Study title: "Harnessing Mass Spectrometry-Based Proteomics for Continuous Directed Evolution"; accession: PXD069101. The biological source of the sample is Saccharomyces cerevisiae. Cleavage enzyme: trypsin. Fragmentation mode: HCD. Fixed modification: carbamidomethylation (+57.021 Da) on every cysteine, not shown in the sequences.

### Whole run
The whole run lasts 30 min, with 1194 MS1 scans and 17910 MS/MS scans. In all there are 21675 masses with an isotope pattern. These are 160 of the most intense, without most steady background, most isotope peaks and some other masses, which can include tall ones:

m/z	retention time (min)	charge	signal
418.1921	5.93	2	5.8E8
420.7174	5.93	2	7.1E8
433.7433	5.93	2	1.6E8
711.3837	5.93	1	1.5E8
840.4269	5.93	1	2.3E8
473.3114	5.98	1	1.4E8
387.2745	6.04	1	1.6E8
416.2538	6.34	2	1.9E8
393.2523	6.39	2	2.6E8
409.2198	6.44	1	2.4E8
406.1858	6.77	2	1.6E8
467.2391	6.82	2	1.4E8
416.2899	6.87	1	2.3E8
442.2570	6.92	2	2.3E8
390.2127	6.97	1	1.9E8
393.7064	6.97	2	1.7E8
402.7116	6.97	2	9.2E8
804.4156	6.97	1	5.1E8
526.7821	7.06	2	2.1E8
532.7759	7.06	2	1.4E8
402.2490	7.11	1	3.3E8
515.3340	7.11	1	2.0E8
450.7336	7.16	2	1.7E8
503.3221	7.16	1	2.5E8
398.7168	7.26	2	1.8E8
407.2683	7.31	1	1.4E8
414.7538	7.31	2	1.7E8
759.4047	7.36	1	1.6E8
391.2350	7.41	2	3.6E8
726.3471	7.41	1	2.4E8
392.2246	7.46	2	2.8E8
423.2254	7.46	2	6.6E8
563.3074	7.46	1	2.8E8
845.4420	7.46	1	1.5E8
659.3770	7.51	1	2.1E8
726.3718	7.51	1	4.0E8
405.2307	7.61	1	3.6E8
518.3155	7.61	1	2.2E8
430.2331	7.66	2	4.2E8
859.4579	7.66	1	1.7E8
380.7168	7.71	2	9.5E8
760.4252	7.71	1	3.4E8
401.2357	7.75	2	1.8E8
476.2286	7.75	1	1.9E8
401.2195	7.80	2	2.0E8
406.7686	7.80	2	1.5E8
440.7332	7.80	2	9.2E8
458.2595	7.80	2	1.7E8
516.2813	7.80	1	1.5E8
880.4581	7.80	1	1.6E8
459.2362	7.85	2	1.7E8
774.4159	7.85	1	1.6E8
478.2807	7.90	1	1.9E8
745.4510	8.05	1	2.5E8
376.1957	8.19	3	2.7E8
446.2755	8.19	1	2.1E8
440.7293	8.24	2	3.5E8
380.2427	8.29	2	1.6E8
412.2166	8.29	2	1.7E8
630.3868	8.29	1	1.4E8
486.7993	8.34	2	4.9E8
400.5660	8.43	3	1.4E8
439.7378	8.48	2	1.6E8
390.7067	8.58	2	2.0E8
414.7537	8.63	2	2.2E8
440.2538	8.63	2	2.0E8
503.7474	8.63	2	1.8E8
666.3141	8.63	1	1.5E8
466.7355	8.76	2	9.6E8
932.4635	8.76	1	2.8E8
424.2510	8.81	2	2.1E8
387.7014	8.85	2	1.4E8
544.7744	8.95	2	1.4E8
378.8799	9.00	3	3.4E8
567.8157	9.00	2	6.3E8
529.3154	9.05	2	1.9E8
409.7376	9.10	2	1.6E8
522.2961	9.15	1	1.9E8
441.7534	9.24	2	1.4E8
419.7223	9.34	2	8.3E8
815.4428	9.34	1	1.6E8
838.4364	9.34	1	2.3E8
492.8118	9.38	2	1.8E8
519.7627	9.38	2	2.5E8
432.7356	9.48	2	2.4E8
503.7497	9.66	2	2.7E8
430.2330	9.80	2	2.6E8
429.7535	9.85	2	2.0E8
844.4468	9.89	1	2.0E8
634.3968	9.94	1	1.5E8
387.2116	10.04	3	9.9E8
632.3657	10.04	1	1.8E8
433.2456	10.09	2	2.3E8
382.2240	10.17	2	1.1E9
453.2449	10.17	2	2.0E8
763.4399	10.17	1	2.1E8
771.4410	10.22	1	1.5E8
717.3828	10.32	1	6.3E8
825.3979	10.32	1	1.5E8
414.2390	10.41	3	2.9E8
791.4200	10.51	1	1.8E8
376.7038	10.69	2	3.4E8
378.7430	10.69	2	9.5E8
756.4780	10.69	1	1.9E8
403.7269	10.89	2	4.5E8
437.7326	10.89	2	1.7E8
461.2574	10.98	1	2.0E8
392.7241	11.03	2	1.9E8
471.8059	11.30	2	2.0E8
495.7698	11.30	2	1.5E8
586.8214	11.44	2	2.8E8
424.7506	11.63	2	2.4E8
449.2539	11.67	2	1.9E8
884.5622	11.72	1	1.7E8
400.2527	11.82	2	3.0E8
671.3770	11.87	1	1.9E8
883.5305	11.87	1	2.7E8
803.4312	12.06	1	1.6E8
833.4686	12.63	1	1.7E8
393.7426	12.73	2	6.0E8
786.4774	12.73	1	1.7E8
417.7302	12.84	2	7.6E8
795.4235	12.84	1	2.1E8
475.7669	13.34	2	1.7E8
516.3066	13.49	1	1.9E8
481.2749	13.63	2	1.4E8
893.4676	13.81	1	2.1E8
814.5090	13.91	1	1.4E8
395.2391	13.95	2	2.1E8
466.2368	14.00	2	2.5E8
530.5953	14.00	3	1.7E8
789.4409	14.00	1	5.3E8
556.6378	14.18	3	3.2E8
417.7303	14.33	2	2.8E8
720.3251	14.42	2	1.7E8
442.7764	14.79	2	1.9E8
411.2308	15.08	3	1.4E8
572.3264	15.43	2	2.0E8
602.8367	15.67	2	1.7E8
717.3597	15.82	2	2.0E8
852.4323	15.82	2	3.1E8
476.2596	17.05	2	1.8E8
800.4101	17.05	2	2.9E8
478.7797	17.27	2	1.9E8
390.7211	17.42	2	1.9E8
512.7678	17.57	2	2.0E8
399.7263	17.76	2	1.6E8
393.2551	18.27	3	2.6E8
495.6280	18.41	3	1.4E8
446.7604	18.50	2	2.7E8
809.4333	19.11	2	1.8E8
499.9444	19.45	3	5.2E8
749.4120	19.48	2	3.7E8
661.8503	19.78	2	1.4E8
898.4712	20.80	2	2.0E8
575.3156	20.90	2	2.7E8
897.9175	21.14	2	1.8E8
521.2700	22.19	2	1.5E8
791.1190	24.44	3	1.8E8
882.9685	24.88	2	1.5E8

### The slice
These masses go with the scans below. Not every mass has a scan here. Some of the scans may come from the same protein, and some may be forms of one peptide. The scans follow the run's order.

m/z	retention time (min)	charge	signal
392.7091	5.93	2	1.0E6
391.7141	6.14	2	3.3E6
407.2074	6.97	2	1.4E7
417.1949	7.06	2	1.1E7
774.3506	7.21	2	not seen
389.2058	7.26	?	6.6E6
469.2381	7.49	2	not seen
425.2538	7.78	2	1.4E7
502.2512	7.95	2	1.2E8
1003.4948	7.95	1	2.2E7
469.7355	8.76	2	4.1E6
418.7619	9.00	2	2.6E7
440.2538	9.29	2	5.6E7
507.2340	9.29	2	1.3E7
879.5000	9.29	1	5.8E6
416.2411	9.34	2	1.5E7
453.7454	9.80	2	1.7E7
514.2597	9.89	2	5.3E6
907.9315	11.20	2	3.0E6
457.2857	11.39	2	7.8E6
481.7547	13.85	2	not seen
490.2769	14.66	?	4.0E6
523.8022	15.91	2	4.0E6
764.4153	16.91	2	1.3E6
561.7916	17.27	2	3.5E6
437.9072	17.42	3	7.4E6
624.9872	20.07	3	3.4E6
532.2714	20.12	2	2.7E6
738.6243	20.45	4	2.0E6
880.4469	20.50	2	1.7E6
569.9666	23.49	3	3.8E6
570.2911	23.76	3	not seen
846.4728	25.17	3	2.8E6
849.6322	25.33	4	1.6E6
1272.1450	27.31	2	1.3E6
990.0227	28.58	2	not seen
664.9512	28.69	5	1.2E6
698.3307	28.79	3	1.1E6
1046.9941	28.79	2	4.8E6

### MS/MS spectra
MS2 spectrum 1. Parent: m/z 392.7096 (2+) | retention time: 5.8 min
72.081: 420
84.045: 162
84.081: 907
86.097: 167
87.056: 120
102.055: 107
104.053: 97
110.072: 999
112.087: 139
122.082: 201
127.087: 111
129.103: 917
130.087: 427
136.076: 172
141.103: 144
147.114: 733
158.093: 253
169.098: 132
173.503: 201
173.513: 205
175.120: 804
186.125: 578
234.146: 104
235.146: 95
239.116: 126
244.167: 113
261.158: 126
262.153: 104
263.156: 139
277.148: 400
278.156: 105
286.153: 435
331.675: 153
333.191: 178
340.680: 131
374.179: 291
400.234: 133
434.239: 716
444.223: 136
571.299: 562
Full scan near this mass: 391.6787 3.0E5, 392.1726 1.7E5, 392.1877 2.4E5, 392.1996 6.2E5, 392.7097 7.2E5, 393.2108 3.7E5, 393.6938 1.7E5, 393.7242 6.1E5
First choice: NVHTTGR 0.95
Fragment assignments:
72.081 Imm-V
87.056 a1
110.072 Imm-H
112.087 Imm-R-NH3
158.093 y1-NH3
175.120 y1
186.125 a2
239.116 int. HT
277.148 y5-H2O²⁺
286.153 y5²⁺
333.191 y3
434.239 y4
571.299 y5

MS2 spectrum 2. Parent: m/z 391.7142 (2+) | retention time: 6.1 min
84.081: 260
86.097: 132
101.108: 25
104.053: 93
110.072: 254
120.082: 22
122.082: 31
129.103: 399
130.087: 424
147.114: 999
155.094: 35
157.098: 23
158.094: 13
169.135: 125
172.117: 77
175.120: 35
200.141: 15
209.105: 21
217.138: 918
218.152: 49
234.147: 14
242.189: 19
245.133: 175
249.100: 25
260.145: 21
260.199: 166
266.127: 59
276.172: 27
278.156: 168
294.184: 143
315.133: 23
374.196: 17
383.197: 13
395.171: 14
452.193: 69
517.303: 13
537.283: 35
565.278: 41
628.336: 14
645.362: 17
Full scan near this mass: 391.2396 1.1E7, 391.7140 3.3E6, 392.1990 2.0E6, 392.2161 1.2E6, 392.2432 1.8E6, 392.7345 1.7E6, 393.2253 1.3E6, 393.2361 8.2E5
First choice: HQEGLAK 0.99
Fragment assignments:
84.081 Imm-K-NH3
86.097 Imm-L/I
101.108 Imm-K
110.072 Imm-H
129.103 y1-H2O
130.087 y1-NH3
147.114 y1
200.141 y2-H2O
218.152 y2
249.100 b2-NH3
266.127 b2
315.133 int. QEG
395.171 b3
452.193 b4
517.303 y5
537.283 a5
565.278 b5
628.336 y6-NH3
645.362 y6

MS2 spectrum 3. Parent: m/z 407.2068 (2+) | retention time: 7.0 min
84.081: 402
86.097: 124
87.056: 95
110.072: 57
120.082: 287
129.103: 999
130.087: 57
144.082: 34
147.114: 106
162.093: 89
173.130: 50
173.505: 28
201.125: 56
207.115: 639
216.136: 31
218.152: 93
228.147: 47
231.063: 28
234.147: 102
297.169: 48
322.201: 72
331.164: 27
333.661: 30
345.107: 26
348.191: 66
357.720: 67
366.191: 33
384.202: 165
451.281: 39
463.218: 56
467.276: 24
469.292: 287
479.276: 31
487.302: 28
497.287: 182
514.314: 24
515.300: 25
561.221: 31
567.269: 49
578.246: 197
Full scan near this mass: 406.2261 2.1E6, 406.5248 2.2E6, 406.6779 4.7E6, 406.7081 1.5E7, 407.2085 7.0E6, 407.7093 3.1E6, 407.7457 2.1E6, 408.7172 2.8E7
First choice: SHNWAAK 0.85 / anything else 0.15
Fragment assignments:
84.081 Imm-K-NH3
87.056 Imm-N
110.072 Imm-H
129.103 y1-H2O
130.087 y1-NH3
147.114 y1
201.125 y2-NH3
218.152 y2
578.246 b5-H2O

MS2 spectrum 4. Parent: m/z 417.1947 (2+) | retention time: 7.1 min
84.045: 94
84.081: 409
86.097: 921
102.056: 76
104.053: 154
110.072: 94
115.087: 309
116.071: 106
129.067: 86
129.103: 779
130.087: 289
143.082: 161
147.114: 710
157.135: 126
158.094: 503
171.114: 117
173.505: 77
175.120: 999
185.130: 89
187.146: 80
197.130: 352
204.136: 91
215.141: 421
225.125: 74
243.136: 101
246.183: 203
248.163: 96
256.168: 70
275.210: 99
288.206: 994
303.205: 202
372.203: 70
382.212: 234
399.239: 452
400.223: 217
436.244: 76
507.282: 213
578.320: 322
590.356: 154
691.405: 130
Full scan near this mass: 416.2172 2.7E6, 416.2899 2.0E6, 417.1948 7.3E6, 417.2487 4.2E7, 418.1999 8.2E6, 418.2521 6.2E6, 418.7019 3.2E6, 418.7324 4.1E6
First choice: no reliable match

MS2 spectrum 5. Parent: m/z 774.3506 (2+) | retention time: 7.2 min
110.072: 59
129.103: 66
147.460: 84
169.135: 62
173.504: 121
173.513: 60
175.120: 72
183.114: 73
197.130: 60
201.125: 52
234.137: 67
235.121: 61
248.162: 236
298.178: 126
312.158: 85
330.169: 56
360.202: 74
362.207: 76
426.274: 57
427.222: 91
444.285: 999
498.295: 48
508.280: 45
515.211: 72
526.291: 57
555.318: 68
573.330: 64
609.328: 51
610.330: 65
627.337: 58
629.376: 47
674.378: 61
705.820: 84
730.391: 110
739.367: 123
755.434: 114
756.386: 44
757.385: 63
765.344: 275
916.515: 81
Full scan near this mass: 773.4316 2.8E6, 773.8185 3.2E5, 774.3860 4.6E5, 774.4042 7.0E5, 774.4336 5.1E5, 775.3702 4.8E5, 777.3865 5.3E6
First choice: HPNDEDIHTANER 0.90
Fragment assignments:
110.072 Imm-H
175.120 y1
235.121 b2
705.820 y12²⁺
765.344 precursor-H2O²⁺

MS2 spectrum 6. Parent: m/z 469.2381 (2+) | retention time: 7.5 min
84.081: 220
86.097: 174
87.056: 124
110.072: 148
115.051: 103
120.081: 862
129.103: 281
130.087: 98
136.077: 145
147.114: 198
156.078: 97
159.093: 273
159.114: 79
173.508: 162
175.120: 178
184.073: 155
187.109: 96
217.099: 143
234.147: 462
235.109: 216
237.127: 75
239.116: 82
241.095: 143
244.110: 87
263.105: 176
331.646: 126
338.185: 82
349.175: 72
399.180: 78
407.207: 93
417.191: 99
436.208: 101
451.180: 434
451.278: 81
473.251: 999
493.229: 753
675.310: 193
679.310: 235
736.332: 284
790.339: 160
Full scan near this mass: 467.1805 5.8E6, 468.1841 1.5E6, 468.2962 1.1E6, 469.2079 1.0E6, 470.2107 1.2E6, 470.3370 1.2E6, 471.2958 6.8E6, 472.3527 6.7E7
First choice: TYDLPNSK 0.30 / anything else 0.70
Fragment assignments:
84.081 Imm-K-NH3
86.097 Imm-L/I
87.056 Imm-N
129.103 y1-H2O
130.087 y1-NH3
136.077 Imm-Y
147.114 y1
234.147 y2
237.127 a2
493.229 b4

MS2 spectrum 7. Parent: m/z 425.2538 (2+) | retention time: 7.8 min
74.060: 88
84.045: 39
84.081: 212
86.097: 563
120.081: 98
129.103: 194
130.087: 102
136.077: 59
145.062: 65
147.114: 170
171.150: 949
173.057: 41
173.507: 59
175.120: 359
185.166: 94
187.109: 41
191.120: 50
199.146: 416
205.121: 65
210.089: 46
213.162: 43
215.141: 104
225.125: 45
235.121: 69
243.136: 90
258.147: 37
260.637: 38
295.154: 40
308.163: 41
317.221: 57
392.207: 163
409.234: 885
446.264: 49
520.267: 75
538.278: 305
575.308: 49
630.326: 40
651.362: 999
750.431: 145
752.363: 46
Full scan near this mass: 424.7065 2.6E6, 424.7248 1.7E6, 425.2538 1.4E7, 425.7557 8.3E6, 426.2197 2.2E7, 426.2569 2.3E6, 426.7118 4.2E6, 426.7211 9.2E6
First choice: VVIEPHR 0.99
Fragment assignments:
84.045 Imm-E-H2O
86.097 Imm-L/I
171.150 a2
175.120 y1
185.166 int. VI-CO
199.146 b2
213.162 int. VI
215.141 int. IE-CO
225.125 int. IE-H2O
235.121 int. PH
243.136 int. IE
260.637 y4-H2O²⁺
295.154 y2-NH3
392.207 y3-NH3
409.234 y3
520.267 y4-H2O
538.278 y4
651.362 y5
750.431 y6

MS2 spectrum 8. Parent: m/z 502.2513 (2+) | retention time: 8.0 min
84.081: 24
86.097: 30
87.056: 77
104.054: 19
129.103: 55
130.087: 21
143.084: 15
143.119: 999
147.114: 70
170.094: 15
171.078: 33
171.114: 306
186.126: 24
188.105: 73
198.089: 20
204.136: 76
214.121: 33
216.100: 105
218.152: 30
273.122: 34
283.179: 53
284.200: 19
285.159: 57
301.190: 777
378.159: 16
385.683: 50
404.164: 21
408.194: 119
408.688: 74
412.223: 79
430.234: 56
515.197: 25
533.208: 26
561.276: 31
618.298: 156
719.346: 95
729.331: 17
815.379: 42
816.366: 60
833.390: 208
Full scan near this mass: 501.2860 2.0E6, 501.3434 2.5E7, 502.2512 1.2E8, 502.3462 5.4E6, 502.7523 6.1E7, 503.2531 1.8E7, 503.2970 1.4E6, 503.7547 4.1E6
First choice: AVNTGMEPGK 0.99
Fragment assignments:
84.081 Imm-K-NH3
87.056 Imm-N
104.054 Imm-M
129.103 y1-H2O
130.087 y1-NH3
143.119 a2
147.114 y1
171.114 b2
186.126 y2-H2O
188.105 int. NT-CO
198.089 int. NT-H2O
204.136 y2
214.121 int. VN
216.100 int. NT
273.122 int. NTG
283.179 y3-H2O
285.159 b3
301.190 y3
404.164 int. NTGM
408.194 y8-H2O²⁺
408.688 y8-NH3²⁺
412.223 y4-H2O
430.234 y4
561.276 y5
618.298 y6
719.346 y7
815.379 y8-H2O
816.366 y8-NH3
833.390 y8

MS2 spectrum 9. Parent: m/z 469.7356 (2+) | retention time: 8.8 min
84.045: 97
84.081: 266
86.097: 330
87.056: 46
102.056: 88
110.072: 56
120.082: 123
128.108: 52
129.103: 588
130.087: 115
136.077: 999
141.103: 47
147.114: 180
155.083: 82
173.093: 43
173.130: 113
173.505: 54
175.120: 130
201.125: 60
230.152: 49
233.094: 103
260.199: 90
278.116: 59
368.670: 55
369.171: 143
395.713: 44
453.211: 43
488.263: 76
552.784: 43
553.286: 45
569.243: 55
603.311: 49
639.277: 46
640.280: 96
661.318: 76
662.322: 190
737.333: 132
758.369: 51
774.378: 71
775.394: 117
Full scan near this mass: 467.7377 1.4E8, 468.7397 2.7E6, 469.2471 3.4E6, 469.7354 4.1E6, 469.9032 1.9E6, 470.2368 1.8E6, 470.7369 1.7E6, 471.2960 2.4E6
First choice: YNDANTKL 0.90
Fragment assignments:
84.081 Imm-K-NH3
86.097 Imm-L/I
87.056 Imm-N
136.077 Imm-Y
260.199 y2
278.116 b2
758.369 y7-NH3
775.394 y7

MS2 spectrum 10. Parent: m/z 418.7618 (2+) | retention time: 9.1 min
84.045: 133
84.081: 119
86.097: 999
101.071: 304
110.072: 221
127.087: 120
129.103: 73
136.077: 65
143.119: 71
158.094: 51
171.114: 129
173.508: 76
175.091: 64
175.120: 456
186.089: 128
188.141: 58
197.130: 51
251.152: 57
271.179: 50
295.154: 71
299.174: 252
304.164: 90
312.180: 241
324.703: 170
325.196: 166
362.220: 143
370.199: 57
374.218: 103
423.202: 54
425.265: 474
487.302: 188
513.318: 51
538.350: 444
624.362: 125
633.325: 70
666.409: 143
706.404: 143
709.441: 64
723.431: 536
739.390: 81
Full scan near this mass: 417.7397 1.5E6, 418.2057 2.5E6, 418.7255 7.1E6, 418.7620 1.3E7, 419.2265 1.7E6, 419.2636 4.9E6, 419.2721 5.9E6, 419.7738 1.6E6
First choice: LGQILHR 0.99
Fragment assignments:
84.045 Imm-Q-NH3
86.097 Imm-L/I
101.071 Imm-Q
110.072 Imm-H
143.119 a2
158.094 y1-NH3
171.114 b2
175.120 y1
186.089 int. GQ
251.152 int. LH
271.179 a3
295.154 y2-NH3
299.174 b3
312.180 y2
325.196 y5-NH3²⁺
362.220 y6²⁺
425.265 y3
538.350 y4
666.409 y5
706.404 y6-NH3
723.431 y6

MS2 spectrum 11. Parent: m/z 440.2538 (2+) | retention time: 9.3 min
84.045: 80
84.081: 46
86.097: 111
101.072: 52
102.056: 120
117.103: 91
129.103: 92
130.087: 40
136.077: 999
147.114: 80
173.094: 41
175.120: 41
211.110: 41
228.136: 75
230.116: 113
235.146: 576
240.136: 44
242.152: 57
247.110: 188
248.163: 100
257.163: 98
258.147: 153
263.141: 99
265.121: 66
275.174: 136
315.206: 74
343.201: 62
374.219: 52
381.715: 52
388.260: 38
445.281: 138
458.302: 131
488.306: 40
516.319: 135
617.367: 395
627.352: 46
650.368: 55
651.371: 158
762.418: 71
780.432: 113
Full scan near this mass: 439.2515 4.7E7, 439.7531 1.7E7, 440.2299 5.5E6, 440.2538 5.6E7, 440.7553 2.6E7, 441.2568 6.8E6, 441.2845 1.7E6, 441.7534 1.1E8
First choice: VYTAGLQK 0.99
Fragment assignments:
84.045 Imm-Q-NH3
84.081 Imm-K-NH3
86.097 Imm-L/I
101.072 Imm-Q
129.103 y1-H2O
130.087 y1-NH3
136.077 Imm-Y
147.114 y1
173.094 int. TA
230.116 int. TAG
235.146 a2
242.152 int. LQ
247.110 int. YT-H2O
257.163 y2-H2O
258.147 y2-NH3
263.141 b2
265.121 int. YT
275.174 y2
343.201 int. TAGL
381.715 y7-H2O²⁺
388.260 y3
445.281 y4
516.319 y5
617.367 y6
762.418 y7-H2O
780.432 y7

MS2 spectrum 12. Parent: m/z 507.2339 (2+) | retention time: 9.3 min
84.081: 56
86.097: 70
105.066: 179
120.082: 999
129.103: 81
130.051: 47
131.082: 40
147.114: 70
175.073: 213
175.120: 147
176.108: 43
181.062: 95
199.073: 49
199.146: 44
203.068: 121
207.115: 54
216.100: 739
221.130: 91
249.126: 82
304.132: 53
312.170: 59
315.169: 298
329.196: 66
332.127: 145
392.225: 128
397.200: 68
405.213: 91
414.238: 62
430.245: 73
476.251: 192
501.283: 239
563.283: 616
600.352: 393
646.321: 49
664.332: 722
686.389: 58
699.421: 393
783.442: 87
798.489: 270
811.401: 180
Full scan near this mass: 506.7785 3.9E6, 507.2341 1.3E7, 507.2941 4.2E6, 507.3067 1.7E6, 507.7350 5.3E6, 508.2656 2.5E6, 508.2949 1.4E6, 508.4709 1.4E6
First choice: DSFTSATER 0.99
Fragment assignments:
120.082 Imm-F
175.073 a2
175.120 y1
203.068 b2
221.130 int. FT-CO
249.126 int. FT
332.127 b3-H2O
397.200 y7-H2O²⁺
405.213 y3
476.251 y4
563.283 y5
646.321 y6-H2O
664.332 y6
811.401 y7

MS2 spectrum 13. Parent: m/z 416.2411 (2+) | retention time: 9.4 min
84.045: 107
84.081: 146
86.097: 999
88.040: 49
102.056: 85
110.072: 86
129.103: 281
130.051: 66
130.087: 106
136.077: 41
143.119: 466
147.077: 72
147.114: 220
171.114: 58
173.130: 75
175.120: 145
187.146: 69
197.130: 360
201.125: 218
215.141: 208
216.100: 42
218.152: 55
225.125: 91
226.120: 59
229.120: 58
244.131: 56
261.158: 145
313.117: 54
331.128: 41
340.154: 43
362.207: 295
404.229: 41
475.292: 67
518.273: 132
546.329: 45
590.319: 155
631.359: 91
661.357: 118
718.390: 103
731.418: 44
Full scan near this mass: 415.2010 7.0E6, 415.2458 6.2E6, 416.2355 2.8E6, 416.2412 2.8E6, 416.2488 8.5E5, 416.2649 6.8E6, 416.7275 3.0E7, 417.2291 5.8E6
First choice: LSINSAAR 0.90
Fragment assignments:
86.097 Imm-L/I
173.130 a2
175.120 y1
201.125 b2
404.229 y4
518.273 y5
631.359 y6
718.390 y7

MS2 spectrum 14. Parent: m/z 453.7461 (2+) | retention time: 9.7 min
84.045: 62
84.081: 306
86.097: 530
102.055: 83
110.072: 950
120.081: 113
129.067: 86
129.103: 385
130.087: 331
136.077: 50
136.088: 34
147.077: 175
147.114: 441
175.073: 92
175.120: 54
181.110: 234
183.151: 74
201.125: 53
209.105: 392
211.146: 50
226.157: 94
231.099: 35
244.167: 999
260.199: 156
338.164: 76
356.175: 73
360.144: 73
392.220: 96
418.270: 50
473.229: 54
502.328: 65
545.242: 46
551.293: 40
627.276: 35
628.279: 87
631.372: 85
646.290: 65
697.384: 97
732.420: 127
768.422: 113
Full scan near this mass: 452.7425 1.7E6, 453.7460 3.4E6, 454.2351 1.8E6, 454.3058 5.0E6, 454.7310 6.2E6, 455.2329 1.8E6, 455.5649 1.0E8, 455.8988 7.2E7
First choice: SSTEELIK 0.99
Fragment assignments:
84.045 Imm-E-H2O
84.081 Imm-K-NH3
86.097 Imm-L/I
102.055 Imm-E
129.103 y1-H2O
130.087 y1-NH3
147.077 a2
147.114 y1
175.073 b2
260.199 y2
360.144 int. TEE
473.229 int. TEEL
502.328 y4
631.372 y5
732.420 y6

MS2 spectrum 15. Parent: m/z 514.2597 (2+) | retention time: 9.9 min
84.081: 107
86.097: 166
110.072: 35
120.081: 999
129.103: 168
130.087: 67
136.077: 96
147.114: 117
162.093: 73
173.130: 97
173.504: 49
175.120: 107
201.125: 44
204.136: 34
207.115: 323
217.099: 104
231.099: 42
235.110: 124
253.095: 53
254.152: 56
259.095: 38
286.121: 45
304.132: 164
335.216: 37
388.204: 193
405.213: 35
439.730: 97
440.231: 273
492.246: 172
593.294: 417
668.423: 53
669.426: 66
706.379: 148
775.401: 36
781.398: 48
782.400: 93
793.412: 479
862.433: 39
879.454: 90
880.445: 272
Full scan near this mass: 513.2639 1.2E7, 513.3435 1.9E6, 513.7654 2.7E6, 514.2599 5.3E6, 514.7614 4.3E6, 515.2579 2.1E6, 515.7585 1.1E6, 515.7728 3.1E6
First choice: FSSLTSTER 0.99
Fragment assignments:
86.097 Imm-L/I
120.081 Imm-F
173.130 int. SL-CO
175.120 y1
201.125 int. SL
207.115 a2
217.099 b2-H2O
231.099 int. TE
235.110 b2
304.132 b3-H2O
388.204 y7-H2O²⁺
405.213 y3
492.246 y4
593.294 y5
706.379 y6
775.401 y7-H2O
793.412 y7
862.433 y8-H2O
880.445 y8

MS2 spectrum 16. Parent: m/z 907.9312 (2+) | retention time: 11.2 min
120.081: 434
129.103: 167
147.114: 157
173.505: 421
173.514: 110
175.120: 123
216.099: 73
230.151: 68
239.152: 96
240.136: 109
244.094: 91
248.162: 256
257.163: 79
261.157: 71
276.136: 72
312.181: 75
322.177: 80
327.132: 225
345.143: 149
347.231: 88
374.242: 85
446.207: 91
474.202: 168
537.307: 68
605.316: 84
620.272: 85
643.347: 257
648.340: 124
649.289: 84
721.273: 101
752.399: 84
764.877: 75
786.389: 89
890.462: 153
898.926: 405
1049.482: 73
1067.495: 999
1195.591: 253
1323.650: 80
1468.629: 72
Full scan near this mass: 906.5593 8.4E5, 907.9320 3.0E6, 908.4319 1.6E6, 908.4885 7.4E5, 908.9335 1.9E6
First choice: ENTFQKPYSDEEVTK 0.99
Fragment assignments:
120.081 Imm-F
129.103 y1-H2O
147.114 y1
216.099 a2
230.151 y2-H2O
244.094 b2
248.162 y2
257.163 int. QK
276.136 int. FQ
327.132 b3-H2O
345.143 b3
347.231 y3
474.202 b4-H2O
605.316 y5
620.272 b5
721.273 int. PYSDEE
786.389 y13²⁺
898.926 precursor-H2O²⁺
1049.482 y9-H2O
1067.495 y9
1195.591 y10
1323.650 y11
1468.629 b12

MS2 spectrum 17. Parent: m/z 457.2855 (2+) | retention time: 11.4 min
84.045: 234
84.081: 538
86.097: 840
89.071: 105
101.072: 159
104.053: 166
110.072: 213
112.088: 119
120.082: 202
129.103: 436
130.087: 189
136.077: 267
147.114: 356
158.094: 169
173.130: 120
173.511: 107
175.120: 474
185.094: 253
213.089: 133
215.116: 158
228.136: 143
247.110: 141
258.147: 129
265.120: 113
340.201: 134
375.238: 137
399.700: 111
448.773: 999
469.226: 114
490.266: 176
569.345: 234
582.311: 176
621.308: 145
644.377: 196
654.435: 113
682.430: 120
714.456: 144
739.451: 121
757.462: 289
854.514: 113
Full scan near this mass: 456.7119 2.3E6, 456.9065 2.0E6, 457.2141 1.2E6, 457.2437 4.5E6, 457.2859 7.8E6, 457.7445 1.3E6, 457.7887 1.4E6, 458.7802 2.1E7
First choice: RLGELIGR 0.99
Fragment assignments:
84.045 Imm-E-H2O
86.097 Imm-L/I
112.088 Imm-R-NH3
158.094 y1-NH3
175.120 y1
215.116 y2-NH3
448.773 precursor-NH3²⁺
569.345 b5
644.377 y6
654.435 a6
682.430 b6
739.451 b7
757.462 y7

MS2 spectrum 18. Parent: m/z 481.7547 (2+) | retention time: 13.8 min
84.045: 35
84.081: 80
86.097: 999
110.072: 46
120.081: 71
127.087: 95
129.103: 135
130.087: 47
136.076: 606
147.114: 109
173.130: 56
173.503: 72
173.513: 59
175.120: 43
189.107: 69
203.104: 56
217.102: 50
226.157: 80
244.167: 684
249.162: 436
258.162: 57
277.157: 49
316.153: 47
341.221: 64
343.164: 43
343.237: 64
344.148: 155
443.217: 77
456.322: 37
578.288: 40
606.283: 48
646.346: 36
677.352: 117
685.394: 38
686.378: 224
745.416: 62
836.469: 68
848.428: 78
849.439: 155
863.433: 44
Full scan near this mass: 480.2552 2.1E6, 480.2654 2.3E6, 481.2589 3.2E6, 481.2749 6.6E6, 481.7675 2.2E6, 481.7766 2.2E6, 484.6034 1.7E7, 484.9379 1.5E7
First choice: VWSLDTNK 0.55 / anything else 0.45
Fragment assignments:
84.081 Imm-K-NH3
86.097 Imm-L/I
129.103 y1-H2O
130.087 y1-NH3
147.114 y1
258.162 a2
316.153 int. SLD
677.352 y6
863.433 y7

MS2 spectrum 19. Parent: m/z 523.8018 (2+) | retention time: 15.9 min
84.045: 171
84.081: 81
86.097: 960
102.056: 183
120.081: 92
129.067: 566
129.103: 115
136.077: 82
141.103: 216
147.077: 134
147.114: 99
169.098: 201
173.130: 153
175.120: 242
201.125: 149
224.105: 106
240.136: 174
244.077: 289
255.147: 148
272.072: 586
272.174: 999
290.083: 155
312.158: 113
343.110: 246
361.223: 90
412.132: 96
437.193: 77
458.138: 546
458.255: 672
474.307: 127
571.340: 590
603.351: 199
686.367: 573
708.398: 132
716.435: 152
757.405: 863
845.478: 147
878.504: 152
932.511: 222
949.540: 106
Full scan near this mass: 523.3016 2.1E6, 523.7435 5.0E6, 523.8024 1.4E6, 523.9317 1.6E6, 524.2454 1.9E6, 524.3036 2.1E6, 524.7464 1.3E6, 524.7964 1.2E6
First choice: PAAVFAETLK 0.80 / anything else 0.20
Fragment assignments:
84.045 Imm-E-H2O
84.081 Imm-K-NH3
86.097 Imm-L/I
102.056 Imm-E
120.081 Imm-F
129.103 y1-H2O
141.103 a2
147.114 y1
169.098 b2
240.136 b3
708.398 y6
878.504 y8
932.511 y9-NH3
949.540 y9

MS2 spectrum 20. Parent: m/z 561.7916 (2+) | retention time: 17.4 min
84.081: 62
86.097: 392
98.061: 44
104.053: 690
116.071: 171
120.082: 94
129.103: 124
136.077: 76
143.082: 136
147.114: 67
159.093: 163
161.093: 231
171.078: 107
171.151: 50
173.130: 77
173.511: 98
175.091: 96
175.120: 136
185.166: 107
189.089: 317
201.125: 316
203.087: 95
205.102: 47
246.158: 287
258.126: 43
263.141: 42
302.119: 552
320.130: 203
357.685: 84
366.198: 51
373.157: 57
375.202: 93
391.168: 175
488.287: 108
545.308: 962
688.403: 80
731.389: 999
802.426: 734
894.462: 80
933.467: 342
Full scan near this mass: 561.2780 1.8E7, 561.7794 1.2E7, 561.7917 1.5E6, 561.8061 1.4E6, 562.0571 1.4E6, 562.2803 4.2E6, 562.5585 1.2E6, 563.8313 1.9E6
First choice: DINEDILYK 0.90
Fragment assignments:
84.081 Imm-K-NH3
86.097 Imm-L/I
129.103 y1-H2O
136.077 Imm-Y
147.114 y1
201.125 a2
894.462 y7

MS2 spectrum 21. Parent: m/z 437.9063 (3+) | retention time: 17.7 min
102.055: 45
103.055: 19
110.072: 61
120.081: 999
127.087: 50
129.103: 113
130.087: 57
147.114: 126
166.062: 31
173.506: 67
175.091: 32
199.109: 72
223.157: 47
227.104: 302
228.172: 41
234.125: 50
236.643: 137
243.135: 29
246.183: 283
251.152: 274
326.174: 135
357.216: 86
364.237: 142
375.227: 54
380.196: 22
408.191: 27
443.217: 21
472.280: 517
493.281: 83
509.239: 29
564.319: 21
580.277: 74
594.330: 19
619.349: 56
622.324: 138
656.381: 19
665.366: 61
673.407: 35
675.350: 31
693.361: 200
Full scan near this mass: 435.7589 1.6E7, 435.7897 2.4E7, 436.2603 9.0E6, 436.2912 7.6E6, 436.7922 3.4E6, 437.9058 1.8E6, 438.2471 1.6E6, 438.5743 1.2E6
First choice: LHLEEAFPEVK 0.99
Fragment assignments:
102.055 Imm-E
110.072 Imm-H
120.081 Imm-F
129.103 y1-H2O
130.087 y1-NH3
147.114 y1
199.109 int. PE-CO
223.157 a2
227.104 int. PE
228.172 y2-H2O
236.643 y4²⁺
243.135 int. LE
246.183 y2
251.152 b2
326.174 int. PEV
357.216 y3-H2O
364.237 b3
375.227 y3
380.196 int. HLE
443.217 int. LEEA
472.280 y4
493.281 b4
509.239 int. HLEE
594.330 a5
619.349 y5
622.324 b5
665.366 a6
675.350 b6-H2O
693.361 b6

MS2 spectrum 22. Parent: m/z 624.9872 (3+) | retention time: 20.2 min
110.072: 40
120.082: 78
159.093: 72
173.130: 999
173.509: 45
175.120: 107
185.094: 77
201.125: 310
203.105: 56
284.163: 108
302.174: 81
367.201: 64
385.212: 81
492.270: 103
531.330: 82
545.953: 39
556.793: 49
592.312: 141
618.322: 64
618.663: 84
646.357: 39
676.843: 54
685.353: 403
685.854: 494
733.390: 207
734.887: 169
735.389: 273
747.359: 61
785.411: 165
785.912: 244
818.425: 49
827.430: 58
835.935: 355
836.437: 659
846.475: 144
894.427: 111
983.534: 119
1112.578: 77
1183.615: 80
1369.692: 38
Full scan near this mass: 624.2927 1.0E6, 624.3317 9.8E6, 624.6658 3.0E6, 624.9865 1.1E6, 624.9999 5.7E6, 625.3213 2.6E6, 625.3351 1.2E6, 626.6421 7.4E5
First choice: SPGHLISSSLFENDIEK 0.90
Fragment assignments:
110.072 Imm-H
120.082 Imm-F
185.094 b2
618.322 y5
676.843 b13-NH3²⁺
685.353 b13²⁺
685.854 b13²⁺ M+1
747.359 y6
835.935 y15-H2O²⁺
836.437 y15-H2O²⁺ M+1
894.427 y7
1369.692 b13

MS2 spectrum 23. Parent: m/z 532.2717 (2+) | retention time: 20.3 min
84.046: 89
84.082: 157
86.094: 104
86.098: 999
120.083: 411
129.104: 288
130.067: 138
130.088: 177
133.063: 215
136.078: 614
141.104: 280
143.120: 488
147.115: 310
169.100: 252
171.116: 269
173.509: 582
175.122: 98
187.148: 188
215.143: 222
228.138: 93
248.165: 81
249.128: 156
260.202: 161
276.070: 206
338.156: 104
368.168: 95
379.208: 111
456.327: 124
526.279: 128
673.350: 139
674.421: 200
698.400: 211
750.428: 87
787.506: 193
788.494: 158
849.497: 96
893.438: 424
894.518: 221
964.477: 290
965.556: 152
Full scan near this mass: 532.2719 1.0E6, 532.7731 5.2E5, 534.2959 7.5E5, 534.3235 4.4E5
First choice: VAGYFFMTK 0.99
Fragment assignments:
84.082 Imm-K-NH3
120.083 Imm-F
129.104 y1-H2O
130.088 y1-NH3
136.078 Imm-Y
143.120 a2
147.115 y1
171.116 b2
228.138 b3
248.165 y2
368.168 int. GYF
379.208 y3
526.279 y4
673.350 y5
893.438 y7
964.477 y8

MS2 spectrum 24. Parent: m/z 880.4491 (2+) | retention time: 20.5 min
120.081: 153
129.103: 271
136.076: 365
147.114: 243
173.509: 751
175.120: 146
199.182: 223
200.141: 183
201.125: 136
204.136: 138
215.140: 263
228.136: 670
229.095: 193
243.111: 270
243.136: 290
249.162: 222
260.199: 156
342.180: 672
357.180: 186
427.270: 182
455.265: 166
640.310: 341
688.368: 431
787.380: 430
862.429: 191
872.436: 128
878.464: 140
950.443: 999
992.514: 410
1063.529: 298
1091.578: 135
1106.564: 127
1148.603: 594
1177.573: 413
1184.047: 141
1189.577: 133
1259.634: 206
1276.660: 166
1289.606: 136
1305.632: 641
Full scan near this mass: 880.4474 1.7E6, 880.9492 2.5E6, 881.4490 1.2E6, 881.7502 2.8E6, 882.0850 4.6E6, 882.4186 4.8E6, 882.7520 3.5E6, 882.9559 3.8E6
First choice: INNIQNIYFGGSYTR 0.99
Fragment assignments:
120.081 Imm-F
136.076 Imm-Y
175.120 y1
200.141 a2
228.136 b2
229.095 int. NN
243.111 int. QN
342.180 b3
427.270 a4
455.265 b4
640.310 y6
787.380 y7
950.443 y8
1063.529 y9
1177.573 y10
1305.632 y11

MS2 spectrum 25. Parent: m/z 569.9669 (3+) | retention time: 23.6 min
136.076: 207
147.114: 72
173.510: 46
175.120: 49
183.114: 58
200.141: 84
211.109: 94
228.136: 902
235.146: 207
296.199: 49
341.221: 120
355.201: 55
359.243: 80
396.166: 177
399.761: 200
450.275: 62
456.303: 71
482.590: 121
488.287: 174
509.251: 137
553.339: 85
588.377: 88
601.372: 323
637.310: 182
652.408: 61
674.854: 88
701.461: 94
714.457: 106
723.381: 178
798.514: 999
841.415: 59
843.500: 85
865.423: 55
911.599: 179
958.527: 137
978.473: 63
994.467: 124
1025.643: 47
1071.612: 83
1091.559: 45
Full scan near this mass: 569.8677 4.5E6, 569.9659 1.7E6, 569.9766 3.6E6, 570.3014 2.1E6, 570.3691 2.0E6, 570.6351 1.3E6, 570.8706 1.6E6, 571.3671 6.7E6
First choice: VYPSAVLHFEDFGVK 0.99
Fragment assignments:
136.076 Imm-Y
147.114 y1
235.146 a2
450.275 y4
482.590 y13³⁺
674.854 y12²⁺
723.381 y13²⁺
841.415 y7
978.473 y8
1091.559 y9

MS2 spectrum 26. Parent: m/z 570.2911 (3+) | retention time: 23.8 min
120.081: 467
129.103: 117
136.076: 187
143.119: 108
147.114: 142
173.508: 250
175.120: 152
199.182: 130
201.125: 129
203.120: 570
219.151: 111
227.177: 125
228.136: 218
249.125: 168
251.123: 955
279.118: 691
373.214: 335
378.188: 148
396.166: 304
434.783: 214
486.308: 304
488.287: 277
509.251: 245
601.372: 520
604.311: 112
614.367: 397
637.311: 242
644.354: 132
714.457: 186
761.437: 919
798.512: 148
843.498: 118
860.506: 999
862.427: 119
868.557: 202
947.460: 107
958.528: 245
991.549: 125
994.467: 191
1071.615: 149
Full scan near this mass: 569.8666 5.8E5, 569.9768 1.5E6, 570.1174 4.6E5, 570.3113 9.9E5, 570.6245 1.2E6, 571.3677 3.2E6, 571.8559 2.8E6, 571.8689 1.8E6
First choice: ISAYDVIMENSIPEK 0.90
Fragment assignments:
129.103 y1-H2O
136.076 Imm-Y
147.114 y1
201.125 b2
373.214 y3
947.460 y8

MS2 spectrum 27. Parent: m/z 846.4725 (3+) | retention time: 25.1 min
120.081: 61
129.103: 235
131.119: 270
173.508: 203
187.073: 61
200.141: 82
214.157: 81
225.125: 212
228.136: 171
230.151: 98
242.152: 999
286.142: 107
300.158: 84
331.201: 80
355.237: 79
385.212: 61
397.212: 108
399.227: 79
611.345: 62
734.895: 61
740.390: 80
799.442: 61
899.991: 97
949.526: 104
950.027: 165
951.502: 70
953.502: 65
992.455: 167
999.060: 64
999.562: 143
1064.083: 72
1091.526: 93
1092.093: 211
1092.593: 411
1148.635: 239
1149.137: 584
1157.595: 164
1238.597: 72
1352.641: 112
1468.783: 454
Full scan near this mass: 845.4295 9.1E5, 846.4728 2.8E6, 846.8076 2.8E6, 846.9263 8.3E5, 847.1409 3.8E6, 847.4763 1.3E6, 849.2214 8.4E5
First choice: LQIGEVVTTKPTIGFNVETLSYK 0.99
Fragment assignments:
120.081 Imm-F
129.103 y1-H2O
187.073 int. GE
214.157 a2
225.125 b2-NH3
230.151 int. TK
242.152 b2
286.142 int. GEV
300.158 int. IGE
331.201 int. TTK
355.237 b3
385.212 int. GEVV
397.212 y3
399.227 int. IGEV
611.345 y5
734.895 y13²⁺
740.390 y6
899.991 y16²⁺
949.526 y17²⁺
950.027 y17²⁺ M+1
953.502 y8
999.060 y18²⁺
999.562 y18²⁺ M+1
1092.093 y20²⁺
1092.593 y20²⁺ M+1
1148.635 y21²⁺
1149.137 y21²⁺ M+1
1157.595 y10
1468.783 y13

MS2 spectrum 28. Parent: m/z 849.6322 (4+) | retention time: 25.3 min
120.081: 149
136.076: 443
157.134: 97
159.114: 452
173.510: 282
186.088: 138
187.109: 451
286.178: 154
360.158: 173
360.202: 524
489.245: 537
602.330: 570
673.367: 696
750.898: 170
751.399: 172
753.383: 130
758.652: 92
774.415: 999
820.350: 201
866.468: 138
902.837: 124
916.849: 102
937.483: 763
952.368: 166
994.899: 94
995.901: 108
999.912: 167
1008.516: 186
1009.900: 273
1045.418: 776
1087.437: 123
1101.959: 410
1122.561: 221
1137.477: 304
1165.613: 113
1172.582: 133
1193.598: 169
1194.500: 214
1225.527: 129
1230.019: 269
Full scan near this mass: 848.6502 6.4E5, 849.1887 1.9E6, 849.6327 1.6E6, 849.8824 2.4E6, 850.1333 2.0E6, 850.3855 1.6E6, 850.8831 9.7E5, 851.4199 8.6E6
First choice: SVVSCDIECHFHNDTGCAIANAYTALEGGAR 0.90
Fragment assignments:
120.081 Imm-F
136.076 Imm-Y
159.114 a2
186.088 int. AN
187.109 b2
286.178 b3
360.202 y4
489.245 y5
602.330 y6
673.367 y7
758.652 b20³⁺
774.415 y8
820.350 b22³⁺
937.483 y9
1008.516 y10
1009.900 b17²⁺
1045.418 b18²⁺
1101.959 b19²⁺
1122.561 y11
1137.477 b20²⁺
1193.598 y12
1194.500 b21²⁺
1230.019 b22²⁺

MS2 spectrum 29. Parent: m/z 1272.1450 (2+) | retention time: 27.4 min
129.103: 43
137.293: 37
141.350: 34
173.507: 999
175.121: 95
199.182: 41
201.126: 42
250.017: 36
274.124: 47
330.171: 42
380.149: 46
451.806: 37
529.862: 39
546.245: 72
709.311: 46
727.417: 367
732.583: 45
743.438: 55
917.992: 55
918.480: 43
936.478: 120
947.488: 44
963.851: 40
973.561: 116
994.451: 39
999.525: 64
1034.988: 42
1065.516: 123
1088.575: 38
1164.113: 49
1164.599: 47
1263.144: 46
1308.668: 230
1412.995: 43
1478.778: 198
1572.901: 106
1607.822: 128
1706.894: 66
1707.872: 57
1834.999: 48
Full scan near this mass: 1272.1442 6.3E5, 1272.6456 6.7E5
First choice: TDITDYKVEGIGYDFVPQVLDR 0.99
Fragment assignments:
175.121 y1
330.171 b3
380.149 int. TDY
546.245 b5
709.311 b6
727.417 y6
917.992 y16²⁺
936.478 b8
973.561 y8
999.525 y17²⁺
1065.516 b9
1088.575 y9
1164.113 y20²⁺
1263.144 precursor-H2O²⁺
1308.668 y11
1478.778 y13
1607.822 y14
1706.894 y15
1834.999 y16

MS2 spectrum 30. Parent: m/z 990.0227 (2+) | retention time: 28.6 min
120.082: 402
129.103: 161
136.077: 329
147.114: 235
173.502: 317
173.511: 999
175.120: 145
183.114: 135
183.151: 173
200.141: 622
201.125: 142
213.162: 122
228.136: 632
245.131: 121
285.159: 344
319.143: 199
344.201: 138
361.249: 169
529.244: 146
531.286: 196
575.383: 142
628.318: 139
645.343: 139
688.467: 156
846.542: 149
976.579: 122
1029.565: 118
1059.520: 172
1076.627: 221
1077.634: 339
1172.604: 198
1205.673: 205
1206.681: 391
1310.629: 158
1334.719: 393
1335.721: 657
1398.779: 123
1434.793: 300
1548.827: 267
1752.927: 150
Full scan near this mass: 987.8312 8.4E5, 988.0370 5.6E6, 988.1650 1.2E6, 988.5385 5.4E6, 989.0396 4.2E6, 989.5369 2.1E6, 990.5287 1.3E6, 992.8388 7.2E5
First choice: NIGFNVEETESALTLTLK 0.99
Fragment assignments:
120.082 Imm-F
129.103 y1-H2O
147.114 y1
200.141 a2
228.136 b2
285.159 b3
319.143 int. GFN
361.249 y3
529.244 b5-NH3
575.383 y5
628.318 b6-NH3
645.343 b6
688.467 y6
846.542 y8
1076.627 y10
1205.673 y11
1334.719 y12

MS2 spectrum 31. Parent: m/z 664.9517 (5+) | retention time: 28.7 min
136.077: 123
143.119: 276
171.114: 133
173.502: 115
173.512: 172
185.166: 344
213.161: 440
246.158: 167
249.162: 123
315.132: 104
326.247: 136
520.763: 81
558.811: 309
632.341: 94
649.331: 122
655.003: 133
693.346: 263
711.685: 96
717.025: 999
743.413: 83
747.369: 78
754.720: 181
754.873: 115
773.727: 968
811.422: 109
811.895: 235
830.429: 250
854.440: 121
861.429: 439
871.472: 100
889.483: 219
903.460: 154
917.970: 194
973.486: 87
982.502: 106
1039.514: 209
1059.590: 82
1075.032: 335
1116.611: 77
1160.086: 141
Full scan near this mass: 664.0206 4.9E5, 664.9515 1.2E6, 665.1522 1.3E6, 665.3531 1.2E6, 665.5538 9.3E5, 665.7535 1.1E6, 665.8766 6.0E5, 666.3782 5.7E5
First choice: VLIYGAGSAGLGIADQIVNHMVTHGVDKEEAR 0.99
Fragment assignments:
136.077 Imm-Y
143.119 int. GL-CO
171.114 int. GL
185.166 a2
213.161 b2
246.158 y2
315.132 int. ADQ
326.247 b3
520.763 y9²⁺
632.341 y5
655.003 y17³⁺
693.346 y18³⁺
717.025 y19³⁺
743.413 b8-H2O
747.369 y6
754.720 y20³⁺
754.873 y13²⁺
773.727 y21³⁺
811.422 y22³⁺
811.895 y14²⁺
830.429 y23³⁺
861.429 y15²⁺
871.472 b10-H2O
889.483 b10
903.460 y8
917.970 y16²⁺
973.486 y17-NH3²⁺
1039.514 y18²⁺
1059.590 b12
1075.032 y19²⁺
1160.086 y21²⁺

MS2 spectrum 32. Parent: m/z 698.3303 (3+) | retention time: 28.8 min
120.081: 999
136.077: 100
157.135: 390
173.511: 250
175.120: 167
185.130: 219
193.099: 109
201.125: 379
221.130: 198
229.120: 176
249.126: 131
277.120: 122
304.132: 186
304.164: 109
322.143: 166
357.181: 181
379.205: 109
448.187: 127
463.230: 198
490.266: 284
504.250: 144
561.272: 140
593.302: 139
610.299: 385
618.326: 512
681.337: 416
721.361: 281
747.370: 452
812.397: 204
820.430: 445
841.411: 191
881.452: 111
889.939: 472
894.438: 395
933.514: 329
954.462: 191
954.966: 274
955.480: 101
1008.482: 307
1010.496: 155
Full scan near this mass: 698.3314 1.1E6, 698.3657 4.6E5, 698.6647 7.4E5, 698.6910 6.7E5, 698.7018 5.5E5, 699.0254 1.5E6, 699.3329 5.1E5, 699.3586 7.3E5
First choice: FGQDLFETFNFEQSVER 0.99
Fragment assignments:
120.081 Imm-F
175.120 y1
304.164 y2
357.181 int. QDL
448.187 b4
490.266 y4
504.250 int. QDLF
561.272 b5
618.326 y5
747.370 y6
894.438 y7
1008.482 y8

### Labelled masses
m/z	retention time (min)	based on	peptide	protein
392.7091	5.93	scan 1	NVHTTGR	RPA43
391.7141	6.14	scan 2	HQEGLAK	RPN2
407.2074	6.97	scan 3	SHNWAAK	RPL37B
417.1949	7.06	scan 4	unknown	-
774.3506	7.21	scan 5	HPNDEDIHTANER	ARG4
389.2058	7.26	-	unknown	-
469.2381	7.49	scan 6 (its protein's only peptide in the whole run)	TYDLPNSK (only a guess)	YNL203C, if the peptide is right (rests on one peptide)
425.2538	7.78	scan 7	VVIEPHR	NOP1
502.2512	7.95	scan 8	AVNTGMEPGK	RPP0
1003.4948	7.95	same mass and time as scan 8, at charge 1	AVNTGMEPGK	RPP0
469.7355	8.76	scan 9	YNDANTKL	VTC1
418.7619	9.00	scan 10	LGQILHR	ARG4
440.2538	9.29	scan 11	VYTAGLQK	ARG4
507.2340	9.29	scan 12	DSFTSATER	PRE7
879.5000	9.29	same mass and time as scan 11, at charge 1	VYTAGLQK	ARG4
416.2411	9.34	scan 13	LSINSAAR	PRE7
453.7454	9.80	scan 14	SSTEELIK	GCN3
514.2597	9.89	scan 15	FSSLTSTER	ATG27
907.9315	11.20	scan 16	ENTFQKPYSDEEVTK	MAE1
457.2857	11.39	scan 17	RLGELIGR	ARG4
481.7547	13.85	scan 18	VWSLDTNK (uncertain)	-
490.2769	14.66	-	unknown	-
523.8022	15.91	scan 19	PAAVFAETLK (uncertain)	RPL4B, if the peptide is right
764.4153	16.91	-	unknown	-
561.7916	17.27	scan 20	DINEDILYK	ASP1
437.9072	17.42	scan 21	LHLEEAFPEVK	APT1
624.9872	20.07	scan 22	SPGHLISSSLFENDIEK	YJR154W
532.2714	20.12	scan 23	VAGYFFMTK	YJR154W
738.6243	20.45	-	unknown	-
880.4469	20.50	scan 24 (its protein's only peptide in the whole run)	INNIQNIYFGGSYTR	CAB1 (rests on one peptide)
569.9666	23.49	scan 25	VYPSAVLHFEDFGVK	MAE1
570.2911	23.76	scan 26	ISAYDVIMENSIPEK	ADE1
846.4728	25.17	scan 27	LQIGEVVTTKPTIGFNVETLSYK	ARL1
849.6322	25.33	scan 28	SVVSCDIECHFHNDTGCAIANAYTALEGGAR	LYS20 (or a close relative)
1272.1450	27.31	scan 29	TDITDYKVEGIGYDFVPQVLDR	CYS4
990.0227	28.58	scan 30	NIGFNVEETESALTLTLK	ATG27
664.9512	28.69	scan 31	VLIYGAGSAGLGIADQIVNHMVTHGVDKEEAR	MAE1
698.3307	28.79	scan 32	FGQDLFETFNFEQSVER	ARG4
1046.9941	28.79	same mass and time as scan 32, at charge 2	FGQDLFETFNFEQSVER	ARG4

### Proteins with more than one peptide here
- Scans 5, 10, 11, 17 and 32: 5 peptides of Argininosuccinate lyase (ARG4, P04076). These scans cover residues 44-51, 82-102, 189-195 and 423-439 of its 463 residues.
- Scans 12 and 13: 2 peptides of Proteasome subunit beta type-6 (PRE7, P23724). These scans cover residues 103-110 and 205-213 of its 241 residues.
- Scans 15 and 30: 2 peptides of Autophagy-related protein 27 (ATG27, P46989). These scans cover residues 36-44 and 101-118 of its 271 residues.
- Scans 16, 25 and 31: 3 peptides of NAD-dependent malic enzyme, mitochondrial (MAE1, P36013). These scans cover residues 53-67, 321-335 and 382-413 of its 669 residues.
- Scans 22 and 23: 2 peptides of Uncharacterized protein YJR154W (YJR154W, P47181). These scans cover residues 262-270 and 315-331 of its 346 residues.